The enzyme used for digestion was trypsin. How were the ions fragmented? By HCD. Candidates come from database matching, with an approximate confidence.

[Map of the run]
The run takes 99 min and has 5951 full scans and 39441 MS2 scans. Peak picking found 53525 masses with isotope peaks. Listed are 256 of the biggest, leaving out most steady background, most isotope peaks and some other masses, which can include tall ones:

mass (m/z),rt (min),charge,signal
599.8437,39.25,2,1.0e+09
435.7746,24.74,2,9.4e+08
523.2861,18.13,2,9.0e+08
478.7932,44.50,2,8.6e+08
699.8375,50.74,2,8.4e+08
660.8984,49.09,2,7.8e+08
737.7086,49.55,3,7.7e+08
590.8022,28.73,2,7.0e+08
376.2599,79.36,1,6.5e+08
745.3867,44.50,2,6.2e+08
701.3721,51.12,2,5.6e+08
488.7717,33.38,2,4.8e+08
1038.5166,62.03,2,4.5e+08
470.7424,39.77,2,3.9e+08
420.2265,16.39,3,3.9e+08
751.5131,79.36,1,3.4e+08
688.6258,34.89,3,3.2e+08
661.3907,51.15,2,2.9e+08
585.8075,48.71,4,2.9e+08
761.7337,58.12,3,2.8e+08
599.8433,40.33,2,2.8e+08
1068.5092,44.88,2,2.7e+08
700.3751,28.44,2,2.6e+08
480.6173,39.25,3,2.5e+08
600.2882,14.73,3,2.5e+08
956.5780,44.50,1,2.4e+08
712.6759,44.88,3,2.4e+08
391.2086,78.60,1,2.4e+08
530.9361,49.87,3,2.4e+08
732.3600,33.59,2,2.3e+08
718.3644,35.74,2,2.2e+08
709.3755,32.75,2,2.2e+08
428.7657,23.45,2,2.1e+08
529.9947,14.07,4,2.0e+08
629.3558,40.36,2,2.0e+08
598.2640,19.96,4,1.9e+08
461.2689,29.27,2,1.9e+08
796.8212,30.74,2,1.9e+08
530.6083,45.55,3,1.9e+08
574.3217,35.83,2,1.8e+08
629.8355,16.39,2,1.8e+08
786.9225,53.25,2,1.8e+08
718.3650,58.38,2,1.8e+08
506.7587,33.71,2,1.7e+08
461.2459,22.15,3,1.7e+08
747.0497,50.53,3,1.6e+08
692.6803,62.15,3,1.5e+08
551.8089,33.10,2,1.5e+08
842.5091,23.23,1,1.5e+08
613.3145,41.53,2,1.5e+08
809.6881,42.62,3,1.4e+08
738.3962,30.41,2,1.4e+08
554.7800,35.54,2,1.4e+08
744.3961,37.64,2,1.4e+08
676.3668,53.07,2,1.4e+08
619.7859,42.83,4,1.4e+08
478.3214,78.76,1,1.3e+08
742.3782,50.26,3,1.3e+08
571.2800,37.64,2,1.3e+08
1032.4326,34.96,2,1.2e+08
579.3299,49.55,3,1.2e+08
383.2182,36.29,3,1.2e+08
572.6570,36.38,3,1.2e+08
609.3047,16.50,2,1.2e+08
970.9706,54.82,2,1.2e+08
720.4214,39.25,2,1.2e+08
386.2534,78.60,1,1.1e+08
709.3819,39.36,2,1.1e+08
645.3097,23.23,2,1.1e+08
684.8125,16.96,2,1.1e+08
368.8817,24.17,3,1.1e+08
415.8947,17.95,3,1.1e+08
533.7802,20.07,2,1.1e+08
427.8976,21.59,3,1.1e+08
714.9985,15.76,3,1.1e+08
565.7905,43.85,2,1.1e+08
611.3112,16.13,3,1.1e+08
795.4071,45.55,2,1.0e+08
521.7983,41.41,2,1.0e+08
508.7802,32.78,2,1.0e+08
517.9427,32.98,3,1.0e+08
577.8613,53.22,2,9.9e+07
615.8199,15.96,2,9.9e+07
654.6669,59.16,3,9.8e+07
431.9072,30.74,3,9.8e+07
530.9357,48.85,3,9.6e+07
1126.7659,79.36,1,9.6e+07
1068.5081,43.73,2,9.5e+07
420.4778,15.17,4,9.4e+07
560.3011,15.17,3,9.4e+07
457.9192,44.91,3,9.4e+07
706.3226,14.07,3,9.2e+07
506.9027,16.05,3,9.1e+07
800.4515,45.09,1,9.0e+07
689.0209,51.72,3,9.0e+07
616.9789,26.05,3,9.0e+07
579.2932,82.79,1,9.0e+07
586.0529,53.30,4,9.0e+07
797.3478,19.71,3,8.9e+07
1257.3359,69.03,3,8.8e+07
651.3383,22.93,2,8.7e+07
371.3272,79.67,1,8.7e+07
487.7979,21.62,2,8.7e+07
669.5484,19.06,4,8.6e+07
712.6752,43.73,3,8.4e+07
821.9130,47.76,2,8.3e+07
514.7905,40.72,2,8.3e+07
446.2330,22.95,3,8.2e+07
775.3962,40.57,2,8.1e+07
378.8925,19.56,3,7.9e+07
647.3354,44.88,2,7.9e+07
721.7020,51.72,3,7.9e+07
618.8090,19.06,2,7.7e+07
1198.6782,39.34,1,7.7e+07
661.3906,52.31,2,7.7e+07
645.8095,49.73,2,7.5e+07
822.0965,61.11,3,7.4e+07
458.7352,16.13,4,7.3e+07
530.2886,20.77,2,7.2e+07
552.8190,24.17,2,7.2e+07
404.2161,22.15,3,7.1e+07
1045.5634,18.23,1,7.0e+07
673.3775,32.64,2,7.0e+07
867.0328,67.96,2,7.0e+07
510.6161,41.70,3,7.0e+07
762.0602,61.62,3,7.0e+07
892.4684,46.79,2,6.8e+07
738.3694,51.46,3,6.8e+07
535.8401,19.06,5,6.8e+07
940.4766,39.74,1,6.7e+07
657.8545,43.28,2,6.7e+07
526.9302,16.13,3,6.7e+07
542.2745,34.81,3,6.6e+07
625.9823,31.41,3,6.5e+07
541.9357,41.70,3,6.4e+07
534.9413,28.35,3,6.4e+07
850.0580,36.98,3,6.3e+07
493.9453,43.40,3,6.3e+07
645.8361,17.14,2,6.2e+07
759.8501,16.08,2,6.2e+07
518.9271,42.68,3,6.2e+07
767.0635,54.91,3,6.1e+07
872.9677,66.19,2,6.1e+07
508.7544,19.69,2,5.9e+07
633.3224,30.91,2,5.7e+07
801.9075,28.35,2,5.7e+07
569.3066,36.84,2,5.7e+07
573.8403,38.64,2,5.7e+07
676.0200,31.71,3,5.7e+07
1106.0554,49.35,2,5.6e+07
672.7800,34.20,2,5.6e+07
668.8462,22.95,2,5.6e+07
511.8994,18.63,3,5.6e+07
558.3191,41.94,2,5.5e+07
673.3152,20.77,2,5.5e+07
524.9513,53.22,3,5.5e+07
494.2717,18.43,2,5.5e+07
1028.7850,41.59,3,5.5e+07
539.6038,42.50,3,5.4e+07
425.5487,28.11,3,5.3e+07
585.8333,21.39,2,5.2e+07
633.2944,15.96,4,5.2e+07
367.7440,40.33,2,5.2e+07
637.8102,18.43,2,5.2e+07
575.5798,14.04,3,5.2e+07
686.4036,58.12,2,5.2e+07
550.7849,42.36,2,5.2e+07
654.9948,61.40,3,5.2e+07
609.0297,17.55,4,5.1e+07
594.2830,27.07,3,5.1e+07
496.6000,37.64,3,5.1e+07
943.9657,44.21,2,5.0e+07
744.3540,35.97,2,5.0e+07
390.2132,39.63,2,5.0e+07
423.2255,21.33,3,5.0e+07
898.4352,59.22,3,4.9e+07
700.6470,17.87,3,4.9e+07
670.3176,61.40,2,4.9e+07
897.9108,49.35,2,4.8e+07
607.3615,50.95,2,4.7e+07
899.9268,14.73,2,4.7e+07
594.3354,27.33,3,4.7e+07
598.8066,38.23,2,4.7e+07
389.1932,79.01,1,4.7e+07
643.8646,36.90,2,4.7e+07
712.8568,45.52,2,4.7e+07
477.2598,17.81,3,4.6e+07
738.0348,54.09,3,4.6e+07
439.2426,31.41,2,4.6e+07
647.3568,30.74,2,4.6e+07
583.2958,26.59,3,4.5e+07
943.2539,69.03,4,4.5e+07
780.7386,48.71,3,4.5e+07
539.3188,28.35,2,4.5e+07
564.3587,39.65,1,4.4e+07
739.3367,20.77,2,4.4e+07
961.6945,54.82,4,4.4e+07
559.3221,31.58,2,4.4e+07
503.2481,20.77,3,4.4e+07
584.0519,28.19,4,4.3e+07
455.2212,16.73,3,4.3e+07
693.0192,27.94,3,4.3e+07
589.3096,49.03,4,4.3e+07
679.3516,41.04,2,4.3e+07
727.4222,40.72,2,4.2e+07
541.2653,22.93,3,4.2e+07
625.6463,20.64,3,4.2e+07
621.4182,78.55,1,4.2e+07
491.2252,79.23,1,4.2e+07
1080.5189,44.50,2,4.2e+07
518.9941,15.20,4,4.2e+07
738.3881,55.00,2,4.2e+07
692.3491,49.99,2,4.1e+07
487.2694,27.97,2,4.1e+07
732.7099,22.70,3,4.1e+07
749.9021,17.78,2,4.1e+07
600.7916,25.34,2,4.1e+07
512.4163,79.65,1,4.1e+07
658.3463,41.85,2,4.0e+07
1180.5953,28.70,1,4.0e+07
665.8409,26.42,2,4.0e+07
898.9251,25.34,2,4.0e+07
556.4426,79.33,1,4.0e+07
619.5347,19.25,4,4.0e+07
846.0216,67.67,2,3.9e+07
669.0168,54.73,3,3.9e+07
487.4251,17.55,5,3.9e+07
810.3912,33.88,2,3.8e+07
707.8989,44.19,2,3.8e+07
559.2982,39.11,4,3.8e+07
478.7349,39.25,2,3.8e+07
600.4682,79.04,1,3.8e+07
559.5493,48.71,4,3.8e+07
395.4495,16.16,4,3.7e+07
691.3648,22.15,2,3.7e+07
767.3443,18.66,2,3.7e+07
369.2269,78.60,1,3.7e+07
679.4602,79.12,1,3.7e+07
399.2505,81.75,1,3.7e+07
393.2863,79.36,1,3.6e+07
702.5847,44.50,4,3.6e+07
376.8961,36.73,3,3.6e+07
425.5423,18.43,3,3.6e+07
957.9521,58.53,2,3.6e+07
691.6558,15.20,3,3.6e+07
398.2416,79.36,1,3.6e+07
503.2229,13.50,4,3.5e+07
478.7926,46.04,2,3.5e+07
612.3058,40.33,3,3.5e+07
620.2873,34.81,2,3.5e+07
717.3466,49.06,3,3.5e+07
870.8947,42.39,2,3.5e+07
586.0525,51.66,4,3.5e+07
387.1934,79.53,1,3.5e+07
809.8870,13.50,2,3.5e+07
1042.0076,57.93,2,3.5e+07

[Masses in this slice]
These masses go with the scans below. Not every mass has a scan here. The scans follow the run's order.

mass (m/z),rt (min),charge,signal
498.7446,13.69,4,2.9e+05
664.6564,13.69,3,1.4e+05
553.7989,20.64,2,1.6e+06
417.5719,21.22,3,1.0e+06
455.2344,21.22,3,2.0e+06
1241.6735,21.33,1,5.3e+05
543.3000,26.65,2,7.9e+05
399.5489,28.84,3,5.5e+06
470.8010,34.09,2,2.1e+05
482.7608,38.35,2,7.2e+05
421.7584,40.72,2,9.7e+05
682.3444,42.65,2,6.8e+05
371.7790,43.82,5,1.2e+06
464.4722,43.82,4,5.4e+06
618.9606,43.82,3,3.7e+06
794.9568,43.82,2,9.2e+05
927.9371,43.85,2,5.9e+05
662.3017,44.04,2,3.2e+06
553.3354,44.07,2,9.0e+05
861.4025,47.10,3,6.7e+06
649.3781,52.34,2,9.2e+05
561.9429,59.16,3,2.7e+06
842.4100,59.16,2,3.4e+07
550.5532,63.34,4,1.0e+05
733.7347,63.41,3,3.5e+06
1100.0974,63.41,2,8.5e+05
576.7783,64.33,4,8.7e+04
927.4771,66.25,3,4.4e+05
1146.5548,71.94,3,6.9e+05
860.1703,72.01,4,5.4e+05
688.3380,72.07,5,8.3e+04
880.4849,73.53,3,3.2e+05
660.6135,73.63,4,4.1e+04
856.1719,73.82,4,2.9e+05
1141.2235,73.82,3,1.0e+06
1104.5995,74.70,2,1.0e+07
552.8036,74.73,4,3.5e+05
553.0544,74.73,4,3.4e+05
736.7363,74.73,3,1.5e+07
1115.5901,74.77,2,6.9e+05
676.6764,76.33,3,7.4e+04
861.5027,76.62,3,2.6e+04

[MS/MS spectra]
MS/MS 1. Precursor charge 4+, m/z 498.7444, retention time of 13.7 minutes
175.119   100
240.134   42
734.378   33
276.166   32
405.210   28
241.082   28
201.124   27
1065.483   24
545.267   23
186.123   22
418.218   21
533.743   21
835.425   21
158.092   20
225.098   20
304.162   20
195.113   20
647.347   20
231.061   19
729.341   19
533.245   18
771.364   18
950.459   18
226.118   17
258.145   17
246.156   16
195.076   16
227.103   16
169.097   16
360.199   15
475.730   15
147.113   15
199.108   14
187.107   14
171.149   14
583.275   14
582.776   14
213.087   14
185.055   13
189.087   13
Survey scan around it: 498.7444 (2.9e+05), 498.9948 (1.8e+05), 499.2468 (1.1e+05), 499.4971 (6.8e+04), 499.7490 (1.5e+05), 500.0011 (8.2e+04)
Ranking:
1. VEKEENVVDDTSNKTER (prob. 0.99)
Annotation:
- y1-NH3, 158.092
- y1, 175.119
- int(TS), 189.087
- a2, 201.124
- int(DD), 231.061
- int(EK-H2O), 240.134
- int(EK), 258.145
- y2, 304.162
- y3, 405.210
- y7^2+, 418.218
- y8^2+, 475.730
- y9^2+, 533.245
- y9^2+ 13C, 533.743
- y10^2+, 582.776
- y10^2+ 13C, 583.275
- y5, 647.347
- b6, 729.341
- y6, 734.378
- y7, 835.425
- y8, 950.459
- y9, 1065.483

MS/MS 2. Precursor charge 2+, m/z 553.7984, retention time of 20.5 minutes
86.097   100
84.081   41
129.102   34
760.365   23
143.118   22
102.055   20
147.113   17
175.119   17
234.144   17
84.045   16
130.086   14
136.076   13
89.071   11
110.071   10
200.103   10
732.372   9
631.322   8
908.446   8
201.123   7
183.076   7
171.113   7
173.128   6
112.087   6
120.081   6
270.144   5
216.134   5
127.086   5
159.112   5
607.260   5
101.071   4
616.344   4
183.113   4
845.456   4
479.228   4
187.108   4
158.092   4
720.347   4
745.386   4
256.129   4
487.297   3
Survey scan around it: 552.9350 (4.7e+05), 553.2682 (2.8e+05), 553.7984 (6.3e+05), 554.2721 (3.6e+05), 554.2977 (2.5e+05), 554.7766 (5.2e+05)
Ranking:
1. RLTMEEISK (prob. 0.98)
Annotation:
- Imm-E-H2O, 84.045
- Imm-K-NH3, 84.081
- Imm-L/I, 86.097
- Imm-E, 102.055
- Imm-R-NH3, 112.087
- y1-H2O, 129.102
- y1-NH3, 130.086
- y1, 147.113
- y2-H2O, 216.134
- y2, 234.144
- b5, 631.322
- a6, 732.372
- b6, 760.365
Apparently also in the isolation window: AQYEEIAQR/2 at m/z 554.27, with y1 175.119, b2 200.103, y4 487.297, y5 616.344, y6 745.386, y7 908.446

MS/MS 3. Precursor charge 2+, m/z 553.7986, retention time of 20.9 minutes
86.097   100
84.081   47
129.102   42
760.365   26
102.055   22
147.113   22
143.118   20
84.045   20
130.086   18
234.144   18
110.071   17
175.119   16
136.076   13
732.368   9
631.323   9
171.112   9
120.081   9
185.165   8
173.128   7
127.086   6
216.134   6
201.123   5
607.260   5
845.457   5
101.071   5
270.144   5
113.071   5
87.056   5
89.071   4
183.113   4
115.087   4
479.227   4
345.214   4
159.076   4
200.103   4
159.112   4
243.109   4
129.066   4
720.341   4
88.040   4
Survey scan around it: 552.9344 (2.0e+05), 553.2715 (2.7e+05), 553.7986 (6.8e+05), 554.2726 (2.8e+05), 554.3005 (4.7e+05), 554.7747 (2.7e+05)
Same precursor as scan 2 and at about the same time. Recurring here: that scan's b5, b6, y1 and y2.
Ranking:
1. RLTMEEISK (prob. 0.99)
Annotation:
- Imm-E-H2O, 84.045
- Imm-K-NH3, 84.081
- Imm-L/I, 86.097
- Imm-E, 102.055
- y1-H2O, 129.102
- y1-NH3, 130.086
- y1, 147.113
- y2-H2O, 216.134
- y2, 234.144
- b5, 631.323
- a6, 732.368
- b6, 760.365

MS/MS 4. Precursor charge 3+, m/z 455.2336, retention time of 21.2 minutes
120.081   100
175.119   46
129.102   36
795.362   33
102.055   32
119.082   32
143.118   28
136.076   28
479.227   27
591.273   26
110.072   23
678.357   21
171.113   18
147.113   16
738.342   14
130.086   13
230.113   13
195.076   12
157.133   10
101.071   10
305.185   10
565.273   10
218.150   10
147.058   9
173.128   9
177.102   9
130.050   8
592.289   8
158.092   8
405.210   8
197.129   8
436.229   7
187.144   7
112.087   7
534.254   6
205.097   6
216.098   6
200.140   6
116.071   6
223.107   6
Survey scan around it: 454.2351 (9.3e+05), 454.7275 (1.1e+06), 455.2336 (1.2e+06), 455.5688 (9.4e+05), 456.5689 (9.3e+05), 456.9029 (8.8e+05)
Ranking:
1. KNGLEETIC[Propionamide]SAK (prob. 0.40)
2. another sequence or form (prob. 0.60)
Annotation:
- Imm-E, 102.055
- y1-H2O, 129.102
- y1-NH3, 130.086
- y1, 147.113
- y2-H2O, 200.140
- y2, 218.150
- y3, 305.185
- y4, 479.227
- b10-NH3^2+, 565.273

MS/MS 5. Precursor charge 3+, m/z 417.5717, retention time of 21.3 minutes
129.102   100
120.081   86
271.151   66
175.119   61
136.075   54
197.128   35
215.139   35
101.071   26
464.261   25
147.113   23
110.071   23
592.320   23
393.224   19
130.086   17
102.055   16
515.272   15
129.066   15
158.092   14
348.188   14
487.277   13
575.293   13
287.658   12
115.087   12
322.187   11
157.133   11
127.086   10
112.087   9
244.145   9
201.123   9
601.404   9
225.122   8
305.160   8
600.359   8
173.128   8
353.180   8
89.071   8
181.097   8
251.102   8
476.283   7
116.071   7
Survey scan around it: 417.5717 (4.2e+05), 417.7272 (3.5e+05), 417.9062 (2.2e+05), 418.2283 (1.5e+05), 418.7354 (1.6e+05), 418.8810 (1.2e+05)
Ranking:
1. RNPFLFKSNK (prob. 0.99)
Annotation:
- Imm-R-NH3, 112.087
- Imm-F, 120.081
- y1-H2O, 129.102
- y1-NH3, 130.086
- y1, 147.113
- b2, 271.151
- y3, 348.188
- y4, 476.283
- a4, 487.277
- b4, 515.272

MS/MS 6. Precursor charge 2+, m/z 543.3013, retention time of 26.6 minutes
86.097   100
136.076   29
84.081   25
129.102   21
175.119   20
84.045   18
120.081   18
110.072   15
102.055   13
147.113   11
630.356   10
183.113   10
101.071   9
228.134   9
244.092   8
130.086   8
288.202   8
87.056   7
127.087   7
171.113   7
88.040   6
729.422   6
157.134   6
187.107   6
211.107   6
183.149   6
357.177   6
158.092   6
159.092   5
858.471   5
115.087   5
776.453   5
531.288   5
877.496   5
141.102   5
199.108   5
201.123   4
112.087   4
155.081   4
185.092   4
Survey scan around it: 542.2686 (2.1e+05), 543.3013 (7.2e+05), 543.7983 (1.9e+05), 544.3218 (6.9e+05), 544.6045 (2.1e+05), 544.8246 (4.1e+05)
Ranking:
1. LNEVVNEIR (prob. 0.99)
Annotation:
- Imm-E-H2O, 84.045
- Imm-L/I, 86.097
- Imm-N, 87.056
- Imm-E, 102.055
- Imm-R-NH3, 112.087
- y1-NH3, 158.092
- y1, 175.119
- b2-NH3, 211.107
- b2, 228.134
- y2, 288.202
- b3, 357.177
- y4, 531.288
- y5, 630.356
- y6, 729.422
- y7, 858.471

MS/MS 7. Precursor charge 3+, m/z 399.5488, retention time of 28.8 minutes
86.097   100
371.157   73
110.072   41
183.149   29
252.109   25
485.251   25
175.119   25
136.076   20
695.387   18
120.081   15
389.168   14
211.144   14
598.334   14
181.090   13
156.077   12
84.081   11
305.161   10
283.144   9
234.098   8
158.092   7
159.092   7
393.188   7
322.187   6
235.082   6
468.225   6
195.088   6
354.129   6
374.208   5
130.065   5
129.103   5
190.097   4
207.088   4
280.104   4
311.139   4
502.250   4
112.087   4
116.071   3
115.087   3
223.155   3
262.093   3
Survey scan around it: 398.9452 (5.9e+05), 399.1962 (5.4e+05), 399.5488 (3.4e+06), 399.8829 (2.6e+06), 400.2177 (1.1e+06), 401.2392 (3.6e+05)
Ranking:
1. HNHIPIYFR (prob. 0.50)
2. HNHIPLYFR (prob. 0.50)
The I/L forms fit the peaks equally well.
Annotation (first sequence):
- Imm-L/I, 86.097
- Imm-H, 110.072
- Imm-R-NH3, 112.087
- Imm-F, 120.081
- Imm-Y, 136.076
- y1-NH3, 158.092
- y1, 175.119
- int(IP-CO), 183.149
- b3^2+, 195.088
- int(IP), 211.144
- b2-H2O, 234.098
- b2-NH3, 235.082
- b2, 252.109
- int(YF-CO), 283.144
- y2-NH3, 305.161
- int(YF), 311.139
- y2, 322.187
- b3-H2O, 371.157
- int(PIY), 374.208
- b3, 389.168
- y3-NH3, 468.225
- y3, 485.251
- b4, 502.250
- y4, 598.334
- y5, 695.387

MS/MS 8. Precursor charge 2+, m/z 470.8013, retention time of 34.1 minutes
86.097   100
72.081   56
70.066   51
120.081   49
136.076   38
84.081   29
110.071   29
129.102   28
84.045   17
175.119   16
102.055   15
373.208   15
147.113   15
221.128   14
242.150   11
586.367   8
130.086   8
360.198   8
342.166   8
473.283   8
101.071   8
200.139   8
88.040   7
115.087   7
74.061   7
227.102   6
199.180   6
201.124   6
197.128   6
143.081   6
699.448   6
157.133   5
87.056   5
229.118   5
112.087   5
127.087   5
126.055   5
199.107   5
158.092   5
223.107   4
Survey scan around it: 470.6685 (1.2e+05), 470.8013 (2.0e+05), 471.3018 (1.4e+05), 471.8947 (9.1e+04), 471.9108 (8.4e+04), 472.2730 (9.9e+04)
Ranking:
1. AAVLILGAGR (prob. 0.99)
Annotation:
- Imm-V, 72.081
- Imm-L/I, 86.097
- Imm-R-NH3, 112.087
- a2, 115.087
- b2, 143.081
- y1-NH3, 158.092
- y1, 175.119
- b3, 242.150
- y4, 360.198
- y5, 473.283
- y6, 586.367
- y7, 699.448

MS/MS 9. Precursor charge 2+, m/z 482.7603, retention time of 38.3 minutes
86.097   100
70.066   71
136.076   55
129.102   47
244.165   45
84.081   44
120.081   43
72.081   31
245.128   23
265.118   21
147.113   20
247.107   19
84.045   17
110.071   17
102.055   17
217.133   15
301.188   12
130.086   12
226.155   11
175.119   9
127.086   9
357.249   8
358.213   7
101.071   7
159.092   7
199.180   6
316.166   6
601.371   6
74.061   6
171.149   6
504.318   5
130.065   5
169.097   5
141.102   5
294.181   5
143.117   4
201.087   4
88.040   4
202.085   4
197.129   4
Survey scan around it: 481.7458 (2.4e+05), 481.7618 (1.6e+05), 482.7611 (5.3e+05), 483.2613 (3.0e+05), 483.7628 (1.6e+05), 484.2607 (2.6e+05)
Ranking:
1. EYAPFLPK (prob. 0.99)
Annotation:
- Imm-P, 70.066
- Imm-E-H2O, 84.045
- Imm-K-NH3, 84.081
- Imm-L/I, 86.097
- a1, 102.055
- Imm-F, 120.081
- y1-H2O, 129.102
- y1-NH3, 130.086
- Imm-Y, 136.076
- int(AP-CO), 141.102
- y1, 147.113
- int(AP), 169.097
- int(PF-CO), 217.133
- y2-H2O, 226.155
- y2, 244.165
- int(PF), 245.128
- a2, 265.118
- y5^2+, 301.188
- int(APF), 316.166
- y3, 357.249
- int(PFL), 358.213
- y4, 504.318
- y5, 601.371

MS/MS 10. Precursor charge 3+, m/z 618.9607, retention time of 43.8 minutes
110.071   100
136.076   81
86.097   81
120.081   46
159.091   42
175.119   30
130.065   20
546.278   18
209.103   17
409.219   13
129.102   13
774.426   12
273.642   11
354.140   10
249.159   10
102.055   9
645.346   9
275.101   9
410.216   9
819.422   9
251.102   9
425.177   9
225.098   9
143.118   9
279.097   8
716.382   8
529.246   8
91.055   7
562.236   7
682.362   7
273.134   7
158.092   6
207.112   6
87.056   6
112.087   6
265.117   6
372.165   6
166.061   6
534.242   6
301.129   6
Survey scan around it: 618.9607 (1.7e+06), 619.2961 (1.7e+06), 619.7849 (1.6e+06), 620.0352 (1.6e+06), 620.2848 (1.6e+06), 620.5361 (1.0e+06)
Ranking:
1. SEHAHYLDWAVHSFR (prob. 0.99)
Annotation:
- Imm-L/I, 86.097
- Imm-E, 102.055
- Imm-H, 110.071
- Imm-R-NH3, 112.087
- Imm-F, 120.081
- Imm-Y, 136.076
- y1-NH3, 158.092
- Imm-W, 159.091
- y1, 175.119
- int(HA), 209.103
- int(HS), 225.098
- int(HY-CO), 273.134
- y4^2+, 273.642
- int(HY), 301.129
- b3, 354.140
- int(AHY), 372.165
- y3, 409.219
- b4, 425.177
- y4-NH3, 529.246
- a5, 534.242
- y4, 546.278
- b5, 562.236
- y5, 645.346
- y6, 716.382

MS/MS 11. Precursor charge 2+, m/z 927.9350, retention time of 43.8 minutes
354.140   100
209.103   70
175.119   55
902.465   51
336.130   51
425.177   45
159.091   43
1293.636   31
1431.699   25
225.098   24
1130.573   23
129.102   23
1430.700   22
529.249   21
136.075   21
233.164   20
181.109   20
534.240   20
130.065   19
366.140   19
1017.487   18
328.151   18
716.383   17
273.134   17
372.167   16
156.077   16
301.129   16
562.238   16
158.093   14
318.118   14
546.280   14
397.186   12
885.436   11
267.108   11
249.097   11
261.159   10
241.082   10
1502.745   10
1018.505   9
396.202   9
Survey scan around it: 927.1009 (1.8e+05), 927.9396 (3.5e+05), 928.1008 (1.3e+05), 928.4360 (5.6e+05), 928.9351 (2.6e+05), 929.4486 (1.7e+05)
The same neutral mass as scan 10, at another charge and at about the same time. Shared peaks include that scan's b3, b4, b5, y1, y4 and y6.
Ranking:
1. SEHAHYLDWAVHSFR (prob. 0.99)
Annotation:
- Imm-Y, 136.075
- y1-NH3, 158.093
- Imm-W, 159.091
- y1, 175.119
- int(HA-CO), 181.109
- int(HA), 209.103
- int(HS), 225.098
- int(EH-H2O), 249.097
- int(EH), 267.108
- int(HY-CO), 273.134
- int(HY), 301.129
- b3-H2O, 336.130
- b3, 354.140
- int(AHY), 372.167
- a4, 397.186
- b4, 425.177
- y4-NH3, 529.249
- a5, 534.240
- y4, 546.280
- b5, 562.238
- y6, 716.383
- y7-NH3, 885.436
- y7, 902.465
- y8, 1017.487
- y9, 1130.573
- y10, 1293.636
- y11, 1430.700
- y11 13C, 1431.699

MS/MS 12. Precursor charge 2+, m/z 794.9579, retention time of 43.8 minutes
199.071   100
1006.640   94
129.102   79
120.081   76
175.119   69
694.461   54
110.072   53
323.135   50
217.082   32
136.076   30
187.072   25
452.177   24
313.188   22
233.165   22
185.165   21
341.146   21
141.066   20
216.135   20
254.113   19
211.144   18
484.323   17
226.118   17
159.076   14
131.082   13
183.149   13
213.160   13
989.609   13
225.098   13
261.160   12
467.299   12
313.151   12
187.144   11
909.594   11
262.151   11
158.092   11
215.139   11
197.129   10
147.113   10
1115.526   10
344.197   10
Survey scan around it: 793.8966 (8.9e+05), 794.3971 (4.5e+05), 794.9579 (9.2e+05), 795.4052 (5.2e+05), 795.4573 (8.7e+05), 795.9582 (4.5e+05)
Ranking:
1. [Gln->pyro-Glu]-QAASEIPSKPLPLVR (prob. 0.99)
Annotation:
- y1-NH3, 158.092
- y1, 175.119
- a3, 226.118
- b3, 254.113
- a4, 313.151
- int(PSK), 313.188
- b4-H2O, 323.135
- b4, 341.146
- b5-H2O, 452.177
- y4-NH3, 467.299
- y4, 484.323
- y6, 694.461
- y8, 909.594
- y9-NH3, 989.609
- y9, 1006.640

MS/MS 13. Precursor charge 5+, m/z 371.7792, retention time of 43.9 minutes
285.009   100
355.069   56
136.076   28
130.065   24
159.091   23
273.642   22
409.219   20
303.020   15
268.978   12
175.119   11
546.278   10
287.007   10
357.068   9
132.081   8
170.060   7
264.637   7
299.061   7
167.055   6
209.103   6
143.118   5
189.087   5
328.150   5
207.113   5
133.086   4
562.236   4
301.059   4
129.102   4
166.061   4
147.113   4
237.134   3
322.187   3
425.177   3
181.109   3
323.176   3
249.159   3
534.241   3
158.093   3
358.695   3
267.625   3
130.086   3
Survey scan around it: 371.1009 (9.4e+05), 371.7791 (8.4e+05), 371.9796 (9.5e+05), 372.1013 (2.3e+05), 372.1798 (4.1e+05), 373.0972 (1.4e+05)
The same neutral mass as scan 10, at another charge and at about the same time. Shared peaks include that scan's b4, b5, y1, y3, y4 and y4^2+.
Ranking:
1. SEHAHYLDWAVHSFR (prob. 0.99)
Annotation:
- Imm-Y, 136.076
- y1-NH3, 158.093
- Imm-W, 159.091
- y1, 175.119
- a2, 189.087
- y4-H2O^2+, 264.637
- y4^2+, 273.642
- y2, 322.187
- y5^2+, 323.176
- y6^2+, 358.695
- y3, 409.219
- b4, 425.177
- a5, 534.241
- y4, 546.278
- b5, 562.236

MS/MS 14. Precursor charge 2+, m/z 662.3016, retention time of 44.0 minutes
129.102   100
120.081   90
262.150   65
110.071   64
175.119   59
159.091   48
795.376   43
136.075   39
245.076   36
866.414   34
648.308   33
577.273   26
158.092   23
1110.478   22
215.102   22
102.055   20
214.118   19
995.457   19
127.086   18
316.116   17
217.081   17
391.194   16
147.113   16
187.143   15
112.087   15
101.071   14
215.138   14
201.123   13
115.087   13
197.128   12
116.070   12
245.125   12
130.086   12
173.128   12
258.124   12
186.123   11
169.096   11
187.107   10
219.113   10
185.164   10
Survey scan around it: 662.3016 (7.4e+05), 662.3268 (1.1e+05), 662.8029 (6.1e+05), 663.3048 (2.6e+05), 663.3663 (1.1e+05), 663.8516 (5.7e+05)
Ranking:
1. GGVDEAFAWESR (prob. 0.99)
Annotation:
- Imm-E, 102.055
- Imm-R-NH3, 112.087
- Imm-F, 120.081
- y1-NH3, 158.092
- Imm-W, 159.091
- y1, 175.119
- a3, 186.123
- int(VD-CO), 187.107
- b3, 214.118
- int(VD), 215.102
- int(ES), 217.081
- int(AF), 219.113
- int(DE), 245.076
- y2-NH3, 245.125
- int(AW), 258.124
- y2, 262.150
- int(DEA), 316.116
- y3, 391.194
- y4, 577.273
- y5, 648.308
- y6, 795.376
- y7, 866.414
- y8, 995.457
- y9, 1110.478

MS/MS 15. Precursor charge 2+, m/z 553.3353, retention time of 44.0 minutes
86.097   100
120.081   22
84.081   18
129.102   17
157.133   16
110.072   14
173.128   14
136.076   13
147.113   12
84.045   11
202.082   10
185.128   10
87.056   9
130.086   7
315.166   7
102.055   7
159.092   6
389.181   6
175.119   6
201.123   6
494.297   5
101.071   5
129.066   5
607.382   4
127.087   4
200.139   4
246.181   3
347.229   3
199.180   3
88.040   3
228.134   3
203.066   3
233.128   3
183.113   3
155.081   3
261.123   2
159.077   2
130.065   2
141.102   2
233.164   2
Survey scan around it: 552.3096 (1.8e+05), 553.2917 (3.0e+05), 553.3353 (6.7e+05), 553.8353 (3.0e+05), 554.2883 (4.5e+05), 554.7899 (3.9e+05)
Ranking:
1. LASNIIFTVK (prob. 0.90)
Annotation:
- Imm-K-NH3, 84.081
- Imm-L/I, 86.097
- Imm-N, 87.056
- Imm-F, 120.081
- y1-H2O, 129.102
- y1-NH3, 130.086
- y1, 147.113
- a2, 157.133
- int(AS), 159.077
- int(TV-CO), 173.128
- int(TV-H2O), 183.113
- b2, 185.128
- int(NI-CO), 200.139
- int(TV), 201.123
- int(SN), 202.082
- int(NI), 228.134
- y2, 246.181
- int(SNI), 315.166
- y3, 347.229
- y4, 494.297
- y5, 607.382

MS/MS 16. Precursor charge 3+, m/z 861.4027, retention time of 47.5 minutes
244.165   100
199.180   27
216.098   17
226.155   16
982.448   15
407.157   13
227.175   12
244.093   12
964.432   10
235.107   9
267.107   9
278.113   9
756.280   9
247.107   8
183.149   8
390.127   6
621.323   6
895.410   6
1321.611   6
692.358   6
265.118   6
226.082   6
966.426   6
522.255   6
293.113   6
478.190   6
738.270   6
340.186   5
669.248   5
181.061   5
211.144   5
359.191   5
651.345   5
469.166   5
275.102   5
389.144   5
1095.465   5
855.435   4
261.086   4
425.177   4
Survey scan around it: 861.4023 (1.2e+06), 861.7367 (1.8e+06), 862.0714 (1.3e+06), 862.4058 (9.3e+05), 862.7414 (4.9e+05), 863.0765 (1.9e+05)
Ranking:
1. IIASEHEDSPLEYNEYAVYDPK (prob. 0.99)
Annotation:
- int(PL-CO), 183.149
- a2, 199.180
- int(PL), 211.144
- int(NE-CO), 216.098
- int(NE-H2O), 226.082
- y2-H2O, 226.155
- b2, 227.175
- int(YA), 235.107
- int(NE), 244.093
- y2, 244.165
- int(EY-CO), 265.118
- int(EH), 267.107
- int(EY-H2O), 275.102
- int(YN), 278.113
- int(EY), 293.113
- int(PLE), 340.186
- y3, 359.191
- int(EYN-H2O), 389.144
- int(EYN), 407.157
- int(ASEH), 425.177
- int(HEDS), 469.166
- int(NEYA), 478.190
- y4, 522.255
- y5, 621.323
- b6, 651.345
- y6, 692.358
- y7, 855.435
- b8, 895.410
- b9-H2O, 964.432
- y16^2+, 966.426
- b9, 982.448
- b12, 1321.611

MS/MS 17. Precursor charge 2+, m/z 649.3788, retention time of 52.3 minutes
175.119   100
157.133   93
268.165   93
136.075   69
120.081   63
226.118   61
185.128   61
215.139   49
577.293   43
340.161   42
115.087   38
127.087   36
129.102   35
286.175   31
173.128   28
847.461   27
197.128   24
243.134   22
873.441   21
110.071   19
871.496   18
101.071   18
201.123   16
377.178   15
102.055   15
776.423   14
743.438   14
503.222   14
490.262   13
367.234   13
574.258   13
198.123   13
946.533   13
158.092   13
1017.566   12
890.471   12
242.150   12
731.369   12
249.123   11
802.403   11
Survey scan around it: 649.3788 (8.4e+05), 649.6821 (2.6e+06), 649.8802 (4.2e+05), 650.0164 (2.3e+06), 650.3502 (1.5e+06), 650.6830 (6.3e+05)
Ranking:
1. ELAIQNIEVLR (prob. 0.90)
Annotation:
- Imm-Q, 101.071
- a1, 102.055
- y1-NH3, 158.092
- y1, 175.119
- a2, 215.139
- b2, 243.134
- a3, 286.175
- y6, 743.438
- y7, 871.496

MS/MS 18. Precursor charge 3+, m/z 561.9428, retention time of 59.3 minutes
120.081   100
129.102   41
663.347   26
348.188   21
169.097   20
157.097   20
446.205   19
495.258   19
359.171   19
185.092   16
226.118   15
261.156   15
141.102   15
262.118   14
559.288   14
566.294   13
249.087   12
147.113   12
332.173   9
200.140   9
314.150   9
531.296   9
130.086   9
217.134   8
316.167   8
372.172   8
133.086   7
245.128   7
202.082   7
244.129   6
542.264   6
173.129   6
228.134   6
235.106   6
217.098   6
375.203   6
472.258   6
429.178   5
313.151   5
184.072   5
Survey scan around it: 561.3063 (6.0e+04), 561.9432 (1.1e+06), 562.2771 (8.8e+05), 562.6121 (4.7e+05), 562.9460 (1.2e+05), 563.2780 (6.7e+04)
Ranking:
1. SPFNIFSNNPAFSNK (prob. 0.99)
Annotation:
- Imm-F, 120.081
- y1-H2O, 129.102
- y1-NH3, 130.086
- int(PA-CO), 141.102
- y1, 147.113
- a2, 157.097
- int(PA), 169.097
- int(SN-H2O), 184.072
- b2, 185.092
- int(NI-CO), 200.140
- int(SN), 202.082
- int(FS-H2O), 217.098
- int(PF-CO), 217.134
- int(NI), 228.134
- int(FS), 235.106
- y2-NH3, 244.129
- int(PF), 245.128
- y2, 261.156
- int(FN), 262.118
- b3-H2O, 314.150
- int(PAF), 316.167
- y6^2+, 332.173
- y3, 348.188
- int(PFN), 359.171
- int(FNI), 375.203
- b4-NH3, 429.178
- b4, 446.205
- int(PFNI), 472.258
- y4, 495.258
- a5, 531.296
- b5-NH3, 542.264
- b5, 559.288
- y5, 566.294
- y6, 663.347

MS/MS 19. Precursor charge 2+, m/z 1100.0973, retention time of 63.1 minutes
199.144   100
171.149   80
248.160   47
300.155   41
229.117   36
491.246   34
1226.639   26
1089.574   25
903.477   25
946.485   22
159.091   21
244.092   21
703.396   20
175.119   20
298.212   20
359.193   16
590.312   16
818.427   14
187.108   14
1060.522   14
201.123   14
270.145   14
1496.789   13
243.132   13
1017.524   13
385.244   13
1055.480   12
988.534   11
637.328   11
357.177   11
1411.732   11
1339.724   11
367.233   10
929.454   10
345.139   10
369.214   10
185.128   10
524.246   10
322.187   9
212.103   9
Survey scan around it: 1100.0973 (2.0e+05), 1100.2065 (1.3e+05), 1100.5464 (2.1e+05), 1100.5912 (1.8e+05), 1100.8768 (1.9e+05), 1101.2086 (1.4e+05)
Ranking:
1. VVVSTSSSLLHTAVDLVNETK (prob. 0.99)
Annotation:
- a2, 171.149
- int(VS), 187.108
- b2, 199.144
- int(SL), 201.123
- int(DL), 229.117
- int(NE), 244.092
- y2, 248.160
- b3, 298.212
- int(NET), 345.139
- y3-H2O, 359.193
- b4-H2O, 367.233
- b4, 385.244
- y4, 491.246
- y5, 590.312
- y6, 703.396
- y7, 818.427
- b18-NH3^2+, 903.477
- y9, 988.534
- y10, 1089.574
- y11, 1226.639
- y12, 1339.724
- b15, 1496.789

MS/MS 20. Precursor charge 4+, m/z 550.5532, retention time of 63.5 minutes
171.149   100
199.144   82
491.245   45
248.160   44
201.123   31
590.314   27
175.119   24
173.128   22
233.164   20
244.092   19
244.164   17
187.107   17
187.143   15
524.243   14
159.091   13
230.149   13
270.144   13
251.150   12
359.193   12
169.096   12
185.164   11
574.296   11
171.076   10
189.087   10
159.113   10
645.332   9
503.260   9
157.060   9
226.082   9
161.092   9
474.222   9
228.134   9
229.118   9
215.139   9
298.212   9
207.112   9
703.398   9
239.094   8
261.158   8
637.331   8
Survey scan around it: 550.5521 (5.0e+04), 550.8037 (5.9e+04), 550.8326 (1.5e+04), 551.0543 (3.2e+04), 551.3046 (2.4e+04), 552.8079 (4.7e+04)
The same neutral mass as scan 19, at another charge and at about the same time. Shared peaks include that scan's b2, b3, y2, y4, y5 and y6.
Ranking:
1. VVVSTSSSLLHTAVDLVNETK (prob. 0.90)
Annotation:
- int(VS-CO), 159.113
- int(ST-CO), 161.092
- int(VS-H2O), 169.096
- int(ST-H2O), 171.076
- a2, 171.149
- int(SL-CO), 173.128
- int(VS), 187.107
- int(ST), 189.087
- b2, 199.144
- int(SL), 201.123
- int(NE-H2O), 226.082
- int(DL), 229.118
- y2-H2O, 230.149
- int(NE), 244.092
- y2, 248.160
- int(LH), 251.150
- b3, 298.212
- y3-H2O, 359.193
- y4-NH3, 474.222
- y4, 491.245
- y5, 590.314
- y6, 703.398

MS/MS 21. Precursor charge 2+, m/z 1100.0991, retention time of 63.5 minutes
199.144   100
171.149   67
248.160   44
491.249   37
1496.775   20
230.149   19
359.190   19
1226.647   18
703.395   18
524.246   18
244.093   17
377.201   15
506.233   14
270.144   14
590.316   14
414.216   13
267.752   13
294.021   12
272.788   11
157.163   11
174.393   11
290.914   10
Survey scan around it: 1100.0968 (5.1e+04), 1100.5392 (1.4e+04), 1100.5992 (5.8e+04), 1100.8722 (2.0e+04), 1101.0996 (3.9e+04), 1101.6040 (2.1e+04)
The same neutral mass as scan 20, in a different charge state and at about the same time. Shared peaks include scan 20's b2, y2, y4, y5 and y6.
Ranking:
1. VVVSTSSSLLHTAVDLVNETK (prob. 0.90)
Annotation:
- a2, 171.149
- b2, 199.144
- y2-H2O, 230.149
- int(NE), 244.093
- y2, 248.160
- y3-H2O, 359.190
- y3, 377.201
- y4, 491.249
- y5, 590.316
- y6, 703.395
- y11, 1226.647
- b15, 1496.775

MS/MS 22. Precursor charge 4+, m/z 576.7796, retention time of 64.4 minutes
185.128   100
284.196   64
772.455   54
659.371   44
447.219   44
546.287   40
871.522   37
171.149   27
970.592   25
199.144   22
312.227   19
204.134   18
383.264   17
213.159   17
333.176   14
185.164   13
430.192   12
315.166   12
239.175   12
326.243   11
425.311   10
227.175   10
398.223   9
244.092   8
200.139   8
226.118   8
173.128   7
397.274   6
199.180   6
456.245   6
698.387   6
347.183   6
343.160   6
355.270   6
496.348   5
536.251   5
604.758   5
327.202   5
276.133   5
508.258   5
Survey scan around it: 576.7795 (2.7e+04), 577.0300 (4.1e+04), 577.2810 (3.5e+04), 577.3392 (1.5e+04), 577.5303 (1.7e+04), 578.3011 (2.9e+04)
Ranking:
1. NIHFEWDHEMGIPGAFYIK (prob. 0.35)
2. another sequence or form (prob. 0.65)
Annotation:
- a2, 200.139
- b3-H2O, 347.183
- y7^2+, 398.223
- b13^3+, 536.251
- b9^2+, 604.758
- y6, 698.387

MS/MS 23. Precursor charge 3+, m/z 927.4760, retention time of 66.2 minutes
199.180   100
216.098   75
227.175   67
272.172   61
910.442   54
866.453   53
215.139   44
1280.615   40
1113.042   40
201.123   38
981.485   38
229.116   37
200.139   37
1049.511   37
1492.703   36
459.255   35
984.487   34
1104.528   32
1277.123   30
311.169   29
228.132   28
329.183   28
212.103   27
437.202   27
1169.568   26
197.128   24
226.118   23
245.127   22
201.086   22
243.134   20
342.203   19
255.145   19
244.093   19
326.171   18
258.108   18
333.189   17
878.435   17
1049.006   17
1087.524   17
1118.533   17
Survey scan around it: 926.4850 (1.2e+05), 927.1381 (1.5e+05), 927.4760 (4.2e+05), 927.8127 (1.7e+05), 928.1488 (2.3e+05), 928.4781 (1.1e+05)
Ranking:
1. LLTNIQEFTARPDIADDC[Carbamidomethyl]FLLASR via the M+1 peak (prob. 0.90)
Annotation:
- int(LT-H2O), 197.128
- a2, 199.180
- int(NI-CO), 200.139
- int(DI-CO), 201.123
- int(LT), 215.139
- int(TN), 216.098
- b2, 227.175
- int(NI), 228.132
- int(DI), 229.116
- y2-NH3, 245.127
- int(QE), 258.108
- int(LTN-H2O), 311.169
- int(PDI), 326.171
- int(LTN), 329.183
- y3, 333.189
- y7, 866.453
- y8, 981.485
- y17^2+, 984.487
- y18^2+, 1049.006
- y18^2+ 13C, 1049.511
- y19-NH3^2+, 1104.528
- y19^2+, 1113.042
- y20^2+, 1169.568
- y22^2+, 1277.123
- y11, 1280.615
- y13, 1492.703

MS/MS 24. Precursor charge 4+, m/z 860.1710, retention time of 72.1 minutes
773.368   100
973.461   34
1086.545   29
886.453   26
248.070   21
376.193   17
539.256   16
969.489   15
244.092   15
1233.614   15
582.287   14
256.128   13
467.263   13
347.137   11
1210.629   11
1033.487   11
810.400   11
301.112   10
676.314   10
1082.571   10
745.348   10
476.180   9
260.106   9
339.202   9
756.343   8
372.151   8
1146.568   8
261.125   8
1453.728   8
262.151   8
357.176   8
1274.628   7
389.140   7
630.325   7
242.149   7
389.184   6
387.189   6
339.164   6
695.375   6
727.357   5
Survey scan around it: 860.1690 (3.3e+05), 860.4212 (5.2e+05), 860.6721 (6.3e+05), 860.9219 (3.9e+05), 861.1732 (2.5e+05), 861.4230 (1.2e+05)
Ranking:
1. YPQLQDLDLFVSC[Carbamidomethyl]VEINEGALM[Oxidation]LPHYNSR (prob. 0.99)
Annotation:
- int(QL), 242.149
- int(QD), 244.092
- int(SC[Carbamidomethyl]), 248.070
- int(C[Carbamidomethyl]V), 260.106
- b2, 261.125
- y2, 262.151
- int(NEG), 301.112
- int(PQL), 339.202
- int(VSC[Carbamidomethyl]), 347.137
- int(LQD), 357.176
- b3-NH3, 372.151
- y3, 376.193
- y6^2+, 387.189
- b3, 389.184
- int(PQLQ), 467.263
- int(SC[Carbamidomethyl]VE), 476.180
- y4, 539.256
- int(PQLQD), 582.287
- b5, 630.325
- y5, 676.314
- int(PQLQDL), 695.375
- b6, 745.348
- y6-NH3, 756.343
- y6, 773.368
- y7, 886.453
- y8-CH4SO, 969.489
- b8, 973.461
- y8, 1033.487
- y9-CH4SO, 1082.571
- b9, 1086.545
- y9, 1146.568
- y11-CH4SO, 1210.629
- b10, 1233.614
- y11, 1274.628

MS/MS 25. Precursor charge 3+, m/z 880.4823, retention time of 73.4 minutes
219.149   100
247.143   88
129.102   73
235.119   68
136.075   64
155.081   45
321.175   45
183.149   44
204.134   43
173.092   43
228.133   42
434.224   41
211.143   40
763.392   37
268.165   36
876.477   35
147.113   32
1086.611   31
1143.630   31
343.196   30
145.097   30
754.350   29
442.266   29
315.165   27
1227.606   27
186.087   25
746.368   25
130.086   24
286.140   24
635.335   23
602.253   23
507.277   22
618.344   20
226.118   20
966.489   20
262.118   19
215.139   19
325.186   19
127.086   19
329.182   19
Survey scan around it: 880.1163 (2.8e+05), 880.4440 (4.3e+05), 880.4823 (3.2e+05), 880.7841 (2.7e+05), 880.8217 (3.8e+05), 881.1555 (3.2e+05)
Ranking:
1. TAIGVLGDLADTLGGAAGPLIQQSVSSK (prob. 0.90)
Annotation:
- y1-H2O, 129.102
- y1-NH3, 130.086
- a2, 145.097
- y1, 147.113
- b2-H2O, 155.081
- b2, 173.092
- int(GGA), 186.087
- int(AGP), 226.118
- int(LGG), 228.133
- b3-H2O, 268.165
- int(LGD), 286.140
- int(QSV), 315.165
- y3, 321.175
- b4-H2O, 325.186
- int(TLGG), 329.182
- b4, 343.196
- b5, 442.266
- y5, 507.277
- y6, 635.335
- y7-NH3, 746.368
- y7, 763.392
- y8, 876.477
- y10, 1086.611
- y11, 1143.630
Apparently also in the isolation window: VFVQPHYLENFVQASFNALTEGK/3 at m/z 880.11, with y2 204.134, b2 247.143, y4 434.224, y6 618.344, y9 966.489, b10 1227.606

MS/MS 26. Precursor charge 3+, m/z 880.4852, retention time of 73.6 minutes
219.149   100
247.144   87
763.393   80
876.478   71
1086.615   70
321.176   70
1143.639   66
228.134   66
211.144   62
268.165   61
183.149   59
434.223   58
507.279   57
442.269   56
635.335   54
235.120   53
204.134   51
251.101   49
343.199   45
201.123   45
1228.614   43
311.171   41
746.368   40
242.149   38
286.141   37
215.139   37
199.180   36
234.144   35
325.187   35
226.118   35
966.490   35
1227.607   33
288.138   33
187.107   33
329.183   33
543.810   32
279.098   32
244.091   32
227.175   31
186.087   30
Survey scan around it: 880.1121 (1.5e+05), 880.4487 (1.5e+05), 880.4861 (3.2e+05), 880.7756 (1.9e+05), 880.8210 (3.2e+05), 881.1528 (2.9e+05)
The same precursor as scan 25 and at about the same time. Shared peaks include that scan's b5, y3, y5, y6, y7, y8, y10 and y11.
Ranking:
1. TAIGVLGDLADTLGGAAGPLIQQSVSSK (prob. 0.90)
Annotation:
- int(GGA), 186.087
- int(AGP), 226.118
- int(LGG), 228.134
- y2, 234.144
- int(AIG), 242.149
- b3-H2O, 268.165
- int(LGD), 286.141
- y3, 321.176
- b4-H2O, 325.187
- int(TLGG), 329.183
- b4, 343.199
- b5, 442.269
- y5, 507.279
- y10^2+, 543.810
- y6, 635.335
- y7-NH3, 746.368
- y7, 763.393
- y8, 876.478
- y10, 1086.615
- y11, 1143.639

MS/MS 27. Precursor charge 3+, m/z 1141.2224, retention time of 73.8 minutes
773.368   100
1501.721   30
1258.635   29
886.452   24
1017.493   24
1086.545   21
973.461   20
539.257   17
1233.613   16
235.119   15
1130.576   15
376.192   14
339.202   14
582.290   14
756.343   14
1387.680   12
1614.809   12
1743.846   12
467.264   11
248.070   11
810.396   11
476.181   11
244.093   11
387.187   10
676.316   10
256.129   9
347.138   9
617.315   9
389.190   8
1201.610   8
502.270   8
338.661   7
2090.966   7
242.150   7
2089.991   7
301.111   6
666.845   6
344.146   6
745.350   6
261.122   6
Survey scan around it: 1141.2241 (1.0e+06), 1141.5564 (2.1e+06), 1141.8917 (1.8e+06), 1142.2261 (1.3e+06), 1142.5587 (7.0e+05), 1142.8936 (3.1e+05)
Relative to scan 24, this peptide measures about 16.01 Da lighter. Recurring here: scan 24's b9, b10, y3, y4, y5, y6, y6^2+ and y7. Shifted by that mass: scan 24's y8 to 1017.493, y9 to 1130.576, y11 to 1258.635.
Ranking:
1. YPQLQDLDLFVSC[Carbamidomethyl]VEINEGALMLPHYNSR (prob. 0.99)
Annotation:
- int(PH), 235.119
- int(QL), 242.150
- int(QD), 244.093
- int(SC[Carbamidomethyl]), 248.070
- b2, 261.122
- int(NEG), 301.111
- y5^2+, 338.661
- int(PQL), 339.202
- int(DLD), 344.146
- int(VSC[Carbamidomethyl]), 347.138
- y3, 376.192
- y6^2+, 387.187
- int(PQLQ), 467.264
- int(SC[Carbamidomethyl]VE), 476.181
- b4, 502.270
- y4, 539.257
- int(PQLQD), 582.290
- y5, 676.316
- b6, 745.350
- y6-NH3, 756.343
- y6, 773.368
- y7, 886.452
- b8, 973.461
- y8, 1017.493
- b9, 1086.545
- y9, 1130.576
- y10, 1201.610
- b10, 1233.613
- y11, 1258.635
- y12, 1387.680
- y13, 1501.721
- y14, 1614.809
- y15, 1743.846
- y18, 2089.991

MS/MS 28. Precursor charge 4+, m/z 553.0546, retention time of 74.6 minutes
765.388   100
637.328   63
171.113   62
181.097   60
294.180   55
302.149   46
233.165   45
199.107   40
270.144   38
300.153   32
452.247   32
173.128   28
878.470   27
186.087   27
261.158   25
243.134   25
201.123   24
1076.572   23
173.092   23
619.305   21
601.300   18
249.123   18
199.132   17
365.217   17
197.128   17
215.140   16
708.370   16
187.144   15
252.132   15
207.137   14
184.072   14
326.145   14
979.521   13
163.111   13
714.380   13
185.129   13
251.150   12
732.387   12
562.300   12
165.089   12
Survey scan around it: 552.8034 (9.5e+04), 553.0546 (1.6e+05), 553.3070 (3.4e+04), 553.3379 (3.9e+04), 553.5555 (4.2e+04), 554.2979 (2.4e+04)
Ranking:
1. ATFLEGIISSLPTLGAGQSAFK via the M+1 peak (prob. 0.99)
Annotation:
- int(GI), 171.113
- b2, 173.092
- int(IS-CO), 173.128
- int(PT-H2O), 181.097
- int(GQ), 186.087
- int(TL-CO), 187.144
- int(TL-H2O), 197.128
- int(PT), 199.107
- int(IS), 201.123
- int(TL), 215.140
- int(FL-CO), 233.165
- int(LE), 243.134
- int(TF), 249.123
- int(FL), 261.158
- y2, 294.180
- int(LEG), 300.153
- b3-H2O, 302.149
- y3, 365.217
- y4, 452.247
- y5-H2O, 562.300
- b6-H2O, 601.300
- b6, 619.305
- y6, 637.328
- y7, 708.370
- b7-H2O, 714.380
- b7, 732.387
- y8, 765.388
- y9, 878.470
- y10, 979.521
- y11, 1076.572

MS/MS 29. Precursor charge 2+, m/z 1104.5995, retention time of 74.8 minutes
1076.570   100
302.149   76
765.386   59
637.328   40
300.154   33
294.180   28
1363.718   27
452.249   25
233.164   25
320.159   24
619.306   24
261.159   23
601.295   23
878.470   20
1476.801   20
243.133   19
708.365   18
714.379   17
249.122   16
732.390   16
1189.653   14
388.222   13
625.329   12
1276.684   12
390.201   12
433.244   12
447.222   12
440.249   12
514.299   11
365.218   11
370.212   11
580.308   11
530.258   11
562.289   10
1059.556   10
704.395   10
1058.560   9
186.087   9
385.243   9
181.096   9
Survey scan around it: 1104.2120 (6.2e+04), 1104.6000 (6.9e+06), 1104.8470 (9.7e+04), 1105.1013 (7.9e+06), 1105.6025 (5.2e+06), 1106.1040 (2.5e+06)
Ranking:
1. ATFLEGIISSLPTLGAGQSAFK (prob. 0.99)
Annotation:
- int(GQ), 186.087
- int(FL-CO), 233.164
- int(LE), 243.133
- int(TF), 249.122
- int(FL), 261.159
- y2, 294.180
- int(LEG), 300.154
- b3-H2O, 302.149
- b3, 320.159
- y3, 365.218
- int(FLE), 390.201
- b4, 433.244
- int(PTLGA), 440.249
- int(FLEG), 447.222
- y4, 452.249
- b5, 562.289
- y5, 580.308
- b6-H2O, 601.295
- b6, 619.306
- y6, 637.328
- a7, 704.395
- y7, 708.365
- b7-H2O, 714.379
- b7, 732.390
- y8, 765.386
- y9, 878.470
- y11-H2O, 1058.560
- y11-H2O 13C, 1059.556
- y11, 1076.570
- y12, 1189.653
- y13, 1276.684
- y14, 1363.718
- y15, 1476.801

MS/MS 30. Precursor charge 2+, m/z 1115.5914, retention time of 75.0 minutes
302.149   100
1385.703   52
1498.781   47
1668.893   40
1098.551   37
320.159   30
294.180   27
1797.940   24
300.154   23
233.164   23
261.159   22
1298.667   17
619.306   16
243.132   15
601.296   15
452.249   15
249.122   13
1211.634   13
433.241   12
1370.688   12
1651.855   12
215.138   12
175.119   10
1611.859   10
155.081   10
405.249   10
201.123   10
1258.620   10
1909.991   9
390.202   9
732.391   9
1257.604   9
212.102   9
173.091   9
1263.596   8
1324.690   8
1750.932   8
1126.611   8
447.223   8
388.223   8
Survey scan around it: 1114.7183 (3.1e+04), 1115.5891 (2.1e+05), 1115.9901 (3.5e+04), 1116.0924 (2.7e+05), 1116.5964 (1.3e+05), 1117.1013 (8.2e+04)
Ranking: no confident match

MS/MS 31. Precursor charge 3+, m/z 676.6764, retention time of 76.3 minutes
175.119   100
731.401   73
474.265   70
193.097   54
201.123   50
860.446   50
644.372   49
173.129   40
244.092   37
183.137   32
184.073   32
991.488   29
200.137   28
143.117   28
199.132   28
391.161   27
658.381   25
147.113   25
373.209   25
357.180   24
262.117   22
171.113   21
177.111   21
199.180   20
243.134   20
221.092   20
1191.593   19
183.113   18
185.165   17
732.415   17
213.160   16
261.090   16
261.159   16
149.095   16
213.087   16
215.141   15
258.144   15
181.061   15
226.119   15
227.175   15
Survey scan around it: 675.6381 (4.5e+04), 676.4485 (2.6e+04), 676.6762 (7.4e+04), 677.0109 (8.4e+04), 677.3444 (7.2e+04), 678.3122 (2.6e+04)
Ranking:
1. GYFNELISLMESGLGLER (prob. 0.90)
Annotation:
- y1, 175.119
- a2, 193.097
- b2, 221.092
- int(SGL), 258.144
- int(FNE), 391.161
- y4, 474.265
- y6, 644.372
- y7, 731.401
- y8, 860.446
- y9, 991.488
- y11, 1191.593

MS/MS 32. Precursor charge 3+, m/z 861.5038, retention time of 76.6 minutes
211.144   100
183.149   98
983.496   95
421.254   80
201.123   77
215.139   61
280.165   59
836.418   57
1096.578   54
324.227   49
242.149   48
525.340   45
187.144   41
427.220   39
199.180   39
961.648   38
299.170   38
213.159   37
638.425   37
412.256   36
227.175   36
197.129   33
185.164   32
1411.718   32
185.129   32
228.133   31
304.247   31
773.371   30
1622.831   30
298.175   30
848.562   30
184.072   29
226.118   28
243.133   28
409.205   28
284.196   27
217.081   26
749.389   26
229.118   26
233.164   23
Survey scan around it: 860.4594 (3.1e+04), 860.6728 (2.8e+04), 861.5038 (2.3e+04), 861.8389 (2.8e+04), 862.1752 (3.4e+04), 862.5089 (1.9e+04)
Ranking:
1. LGIQLLPLLPISEVLFSNVDFVR (prob. 0.99)
Annotation:
- int(PIS-H2O), 280.165
- b3, 284.196
- int(PIS), 298.175
- int(GIQ), 299.170
- int(LLP), 324.227
- b4, 412.256
- y3, 421.254
- int(PISE), 427.220
- b5, 525.340
- b6, 638.425
- y6, 749.389
- y7, 836.418
- b8, 848.562
- b9, 961.648
- y8, 983.496
- y9, 1096.578
- y12, 1411.718

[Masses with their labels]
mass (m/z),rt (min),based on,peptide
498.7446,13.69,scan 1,VEKEENVVDDTSNKTER
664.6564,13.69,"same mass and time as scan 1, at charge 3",VEKEENVVDDTSNKTER
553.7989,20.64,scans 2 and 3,RLTMEEISK
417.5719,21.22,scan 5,RNPFLFKSNK
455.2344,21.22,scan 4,KNGLEETIC[Propionamide]SAK (only a guess)
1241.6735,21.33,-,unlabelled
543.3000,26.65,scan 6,LNEVVNEIR
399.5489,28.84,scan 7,HNHIPIYFR (I or L uncertain)
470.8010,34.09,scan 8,AAVLILGAGR
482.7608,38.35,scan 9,EYAPFLPK
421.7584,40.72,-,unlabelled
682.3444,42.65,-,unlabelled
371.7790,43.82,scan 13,SEHAHYLDWAVHSFR
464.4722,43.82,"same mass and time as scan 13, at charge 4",SEHAHYLDWAVHSFR
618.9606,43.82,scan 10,SEHAHYLDWAVHSFR
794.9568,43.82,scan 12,[Gln->pyro-Glu]-QAASEIPSKPLPLVR
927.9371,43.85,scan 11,SEHAHYLDWAVHSFR
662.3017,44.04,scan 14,GGVDEAFAWESR
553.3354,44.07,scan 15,LASNIIFTVK
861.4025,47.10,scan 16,IIASEHEDSPLEYNEYAVYDPK
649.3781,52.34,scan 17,ELAIQNIEVLR
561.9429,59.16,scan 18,SPFNIFSNNPAFSNK
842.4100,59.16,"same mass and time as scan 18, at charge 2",SPFNIFSNNPAFSNK
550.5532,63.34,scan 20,VVVSTSSSLLHTAVDLVNETK
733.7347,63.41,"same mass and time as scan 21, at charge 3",VVVSTSSSLLHTAVDLVNETK
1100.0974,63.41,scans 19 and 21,VVVSTSSSLLHTAVDLVNETK
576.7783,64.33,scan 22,NIHFEWDHEMGIPGAFYIK (only a guess)
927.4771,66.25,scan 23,LLTNIQEFTARPDIADDC[Carbamidomethyl]FLLASR via the M+1 peak
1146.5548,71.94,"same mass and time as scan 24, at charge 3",YPQLQDLDLFVSC[Carbamidomethyl]VEINEGALM[Oxidation]LPHYNSR
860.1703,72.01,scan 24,YPQLQDLDLFVSC[Carbamidomethyl]VEINEGALM[Oxidation]LPHYNSR
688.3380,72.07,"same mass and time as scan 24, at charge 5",YPQLQDLDLFVSC[Carbamidomethyl]VEINEGALM[Oxidation]LPHYNSR
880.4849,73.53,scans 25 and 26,TAIGVLGDLADTLGGAAGPLIQQSVSSK
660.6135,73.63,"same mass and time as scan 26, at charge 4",TAIGVLGDLADTLGGAAGPLIQQSVSSK
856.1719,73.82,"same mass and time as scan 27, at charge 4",YPQLQDLDLFVSC[Carbamidomethyl]VEINEGALMLPHYNSR
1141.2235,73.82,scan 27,YPQLQDLDLFVSC[Carbamidomethyl]VEINEGALMLPHYNSR
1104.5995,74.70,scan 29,ATFLEGIISSLPTLGAGQSAFK
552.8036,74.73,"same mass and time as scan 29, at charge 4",ATFLEGIISSLPTLGAGQSAFK
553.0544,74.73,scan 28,ATFLEGIISSLPTLGAGQSAFK via the M+1 peak
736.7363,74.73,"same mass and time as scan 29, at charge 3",ATFLEGIISSLPTLGAGQSAFK
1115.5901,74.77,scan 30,unlabelled
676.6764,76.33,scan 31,GYFNELISLMESGLGLER
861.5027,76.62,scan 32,LGIQLLPLLPISEVLFSNVDFVR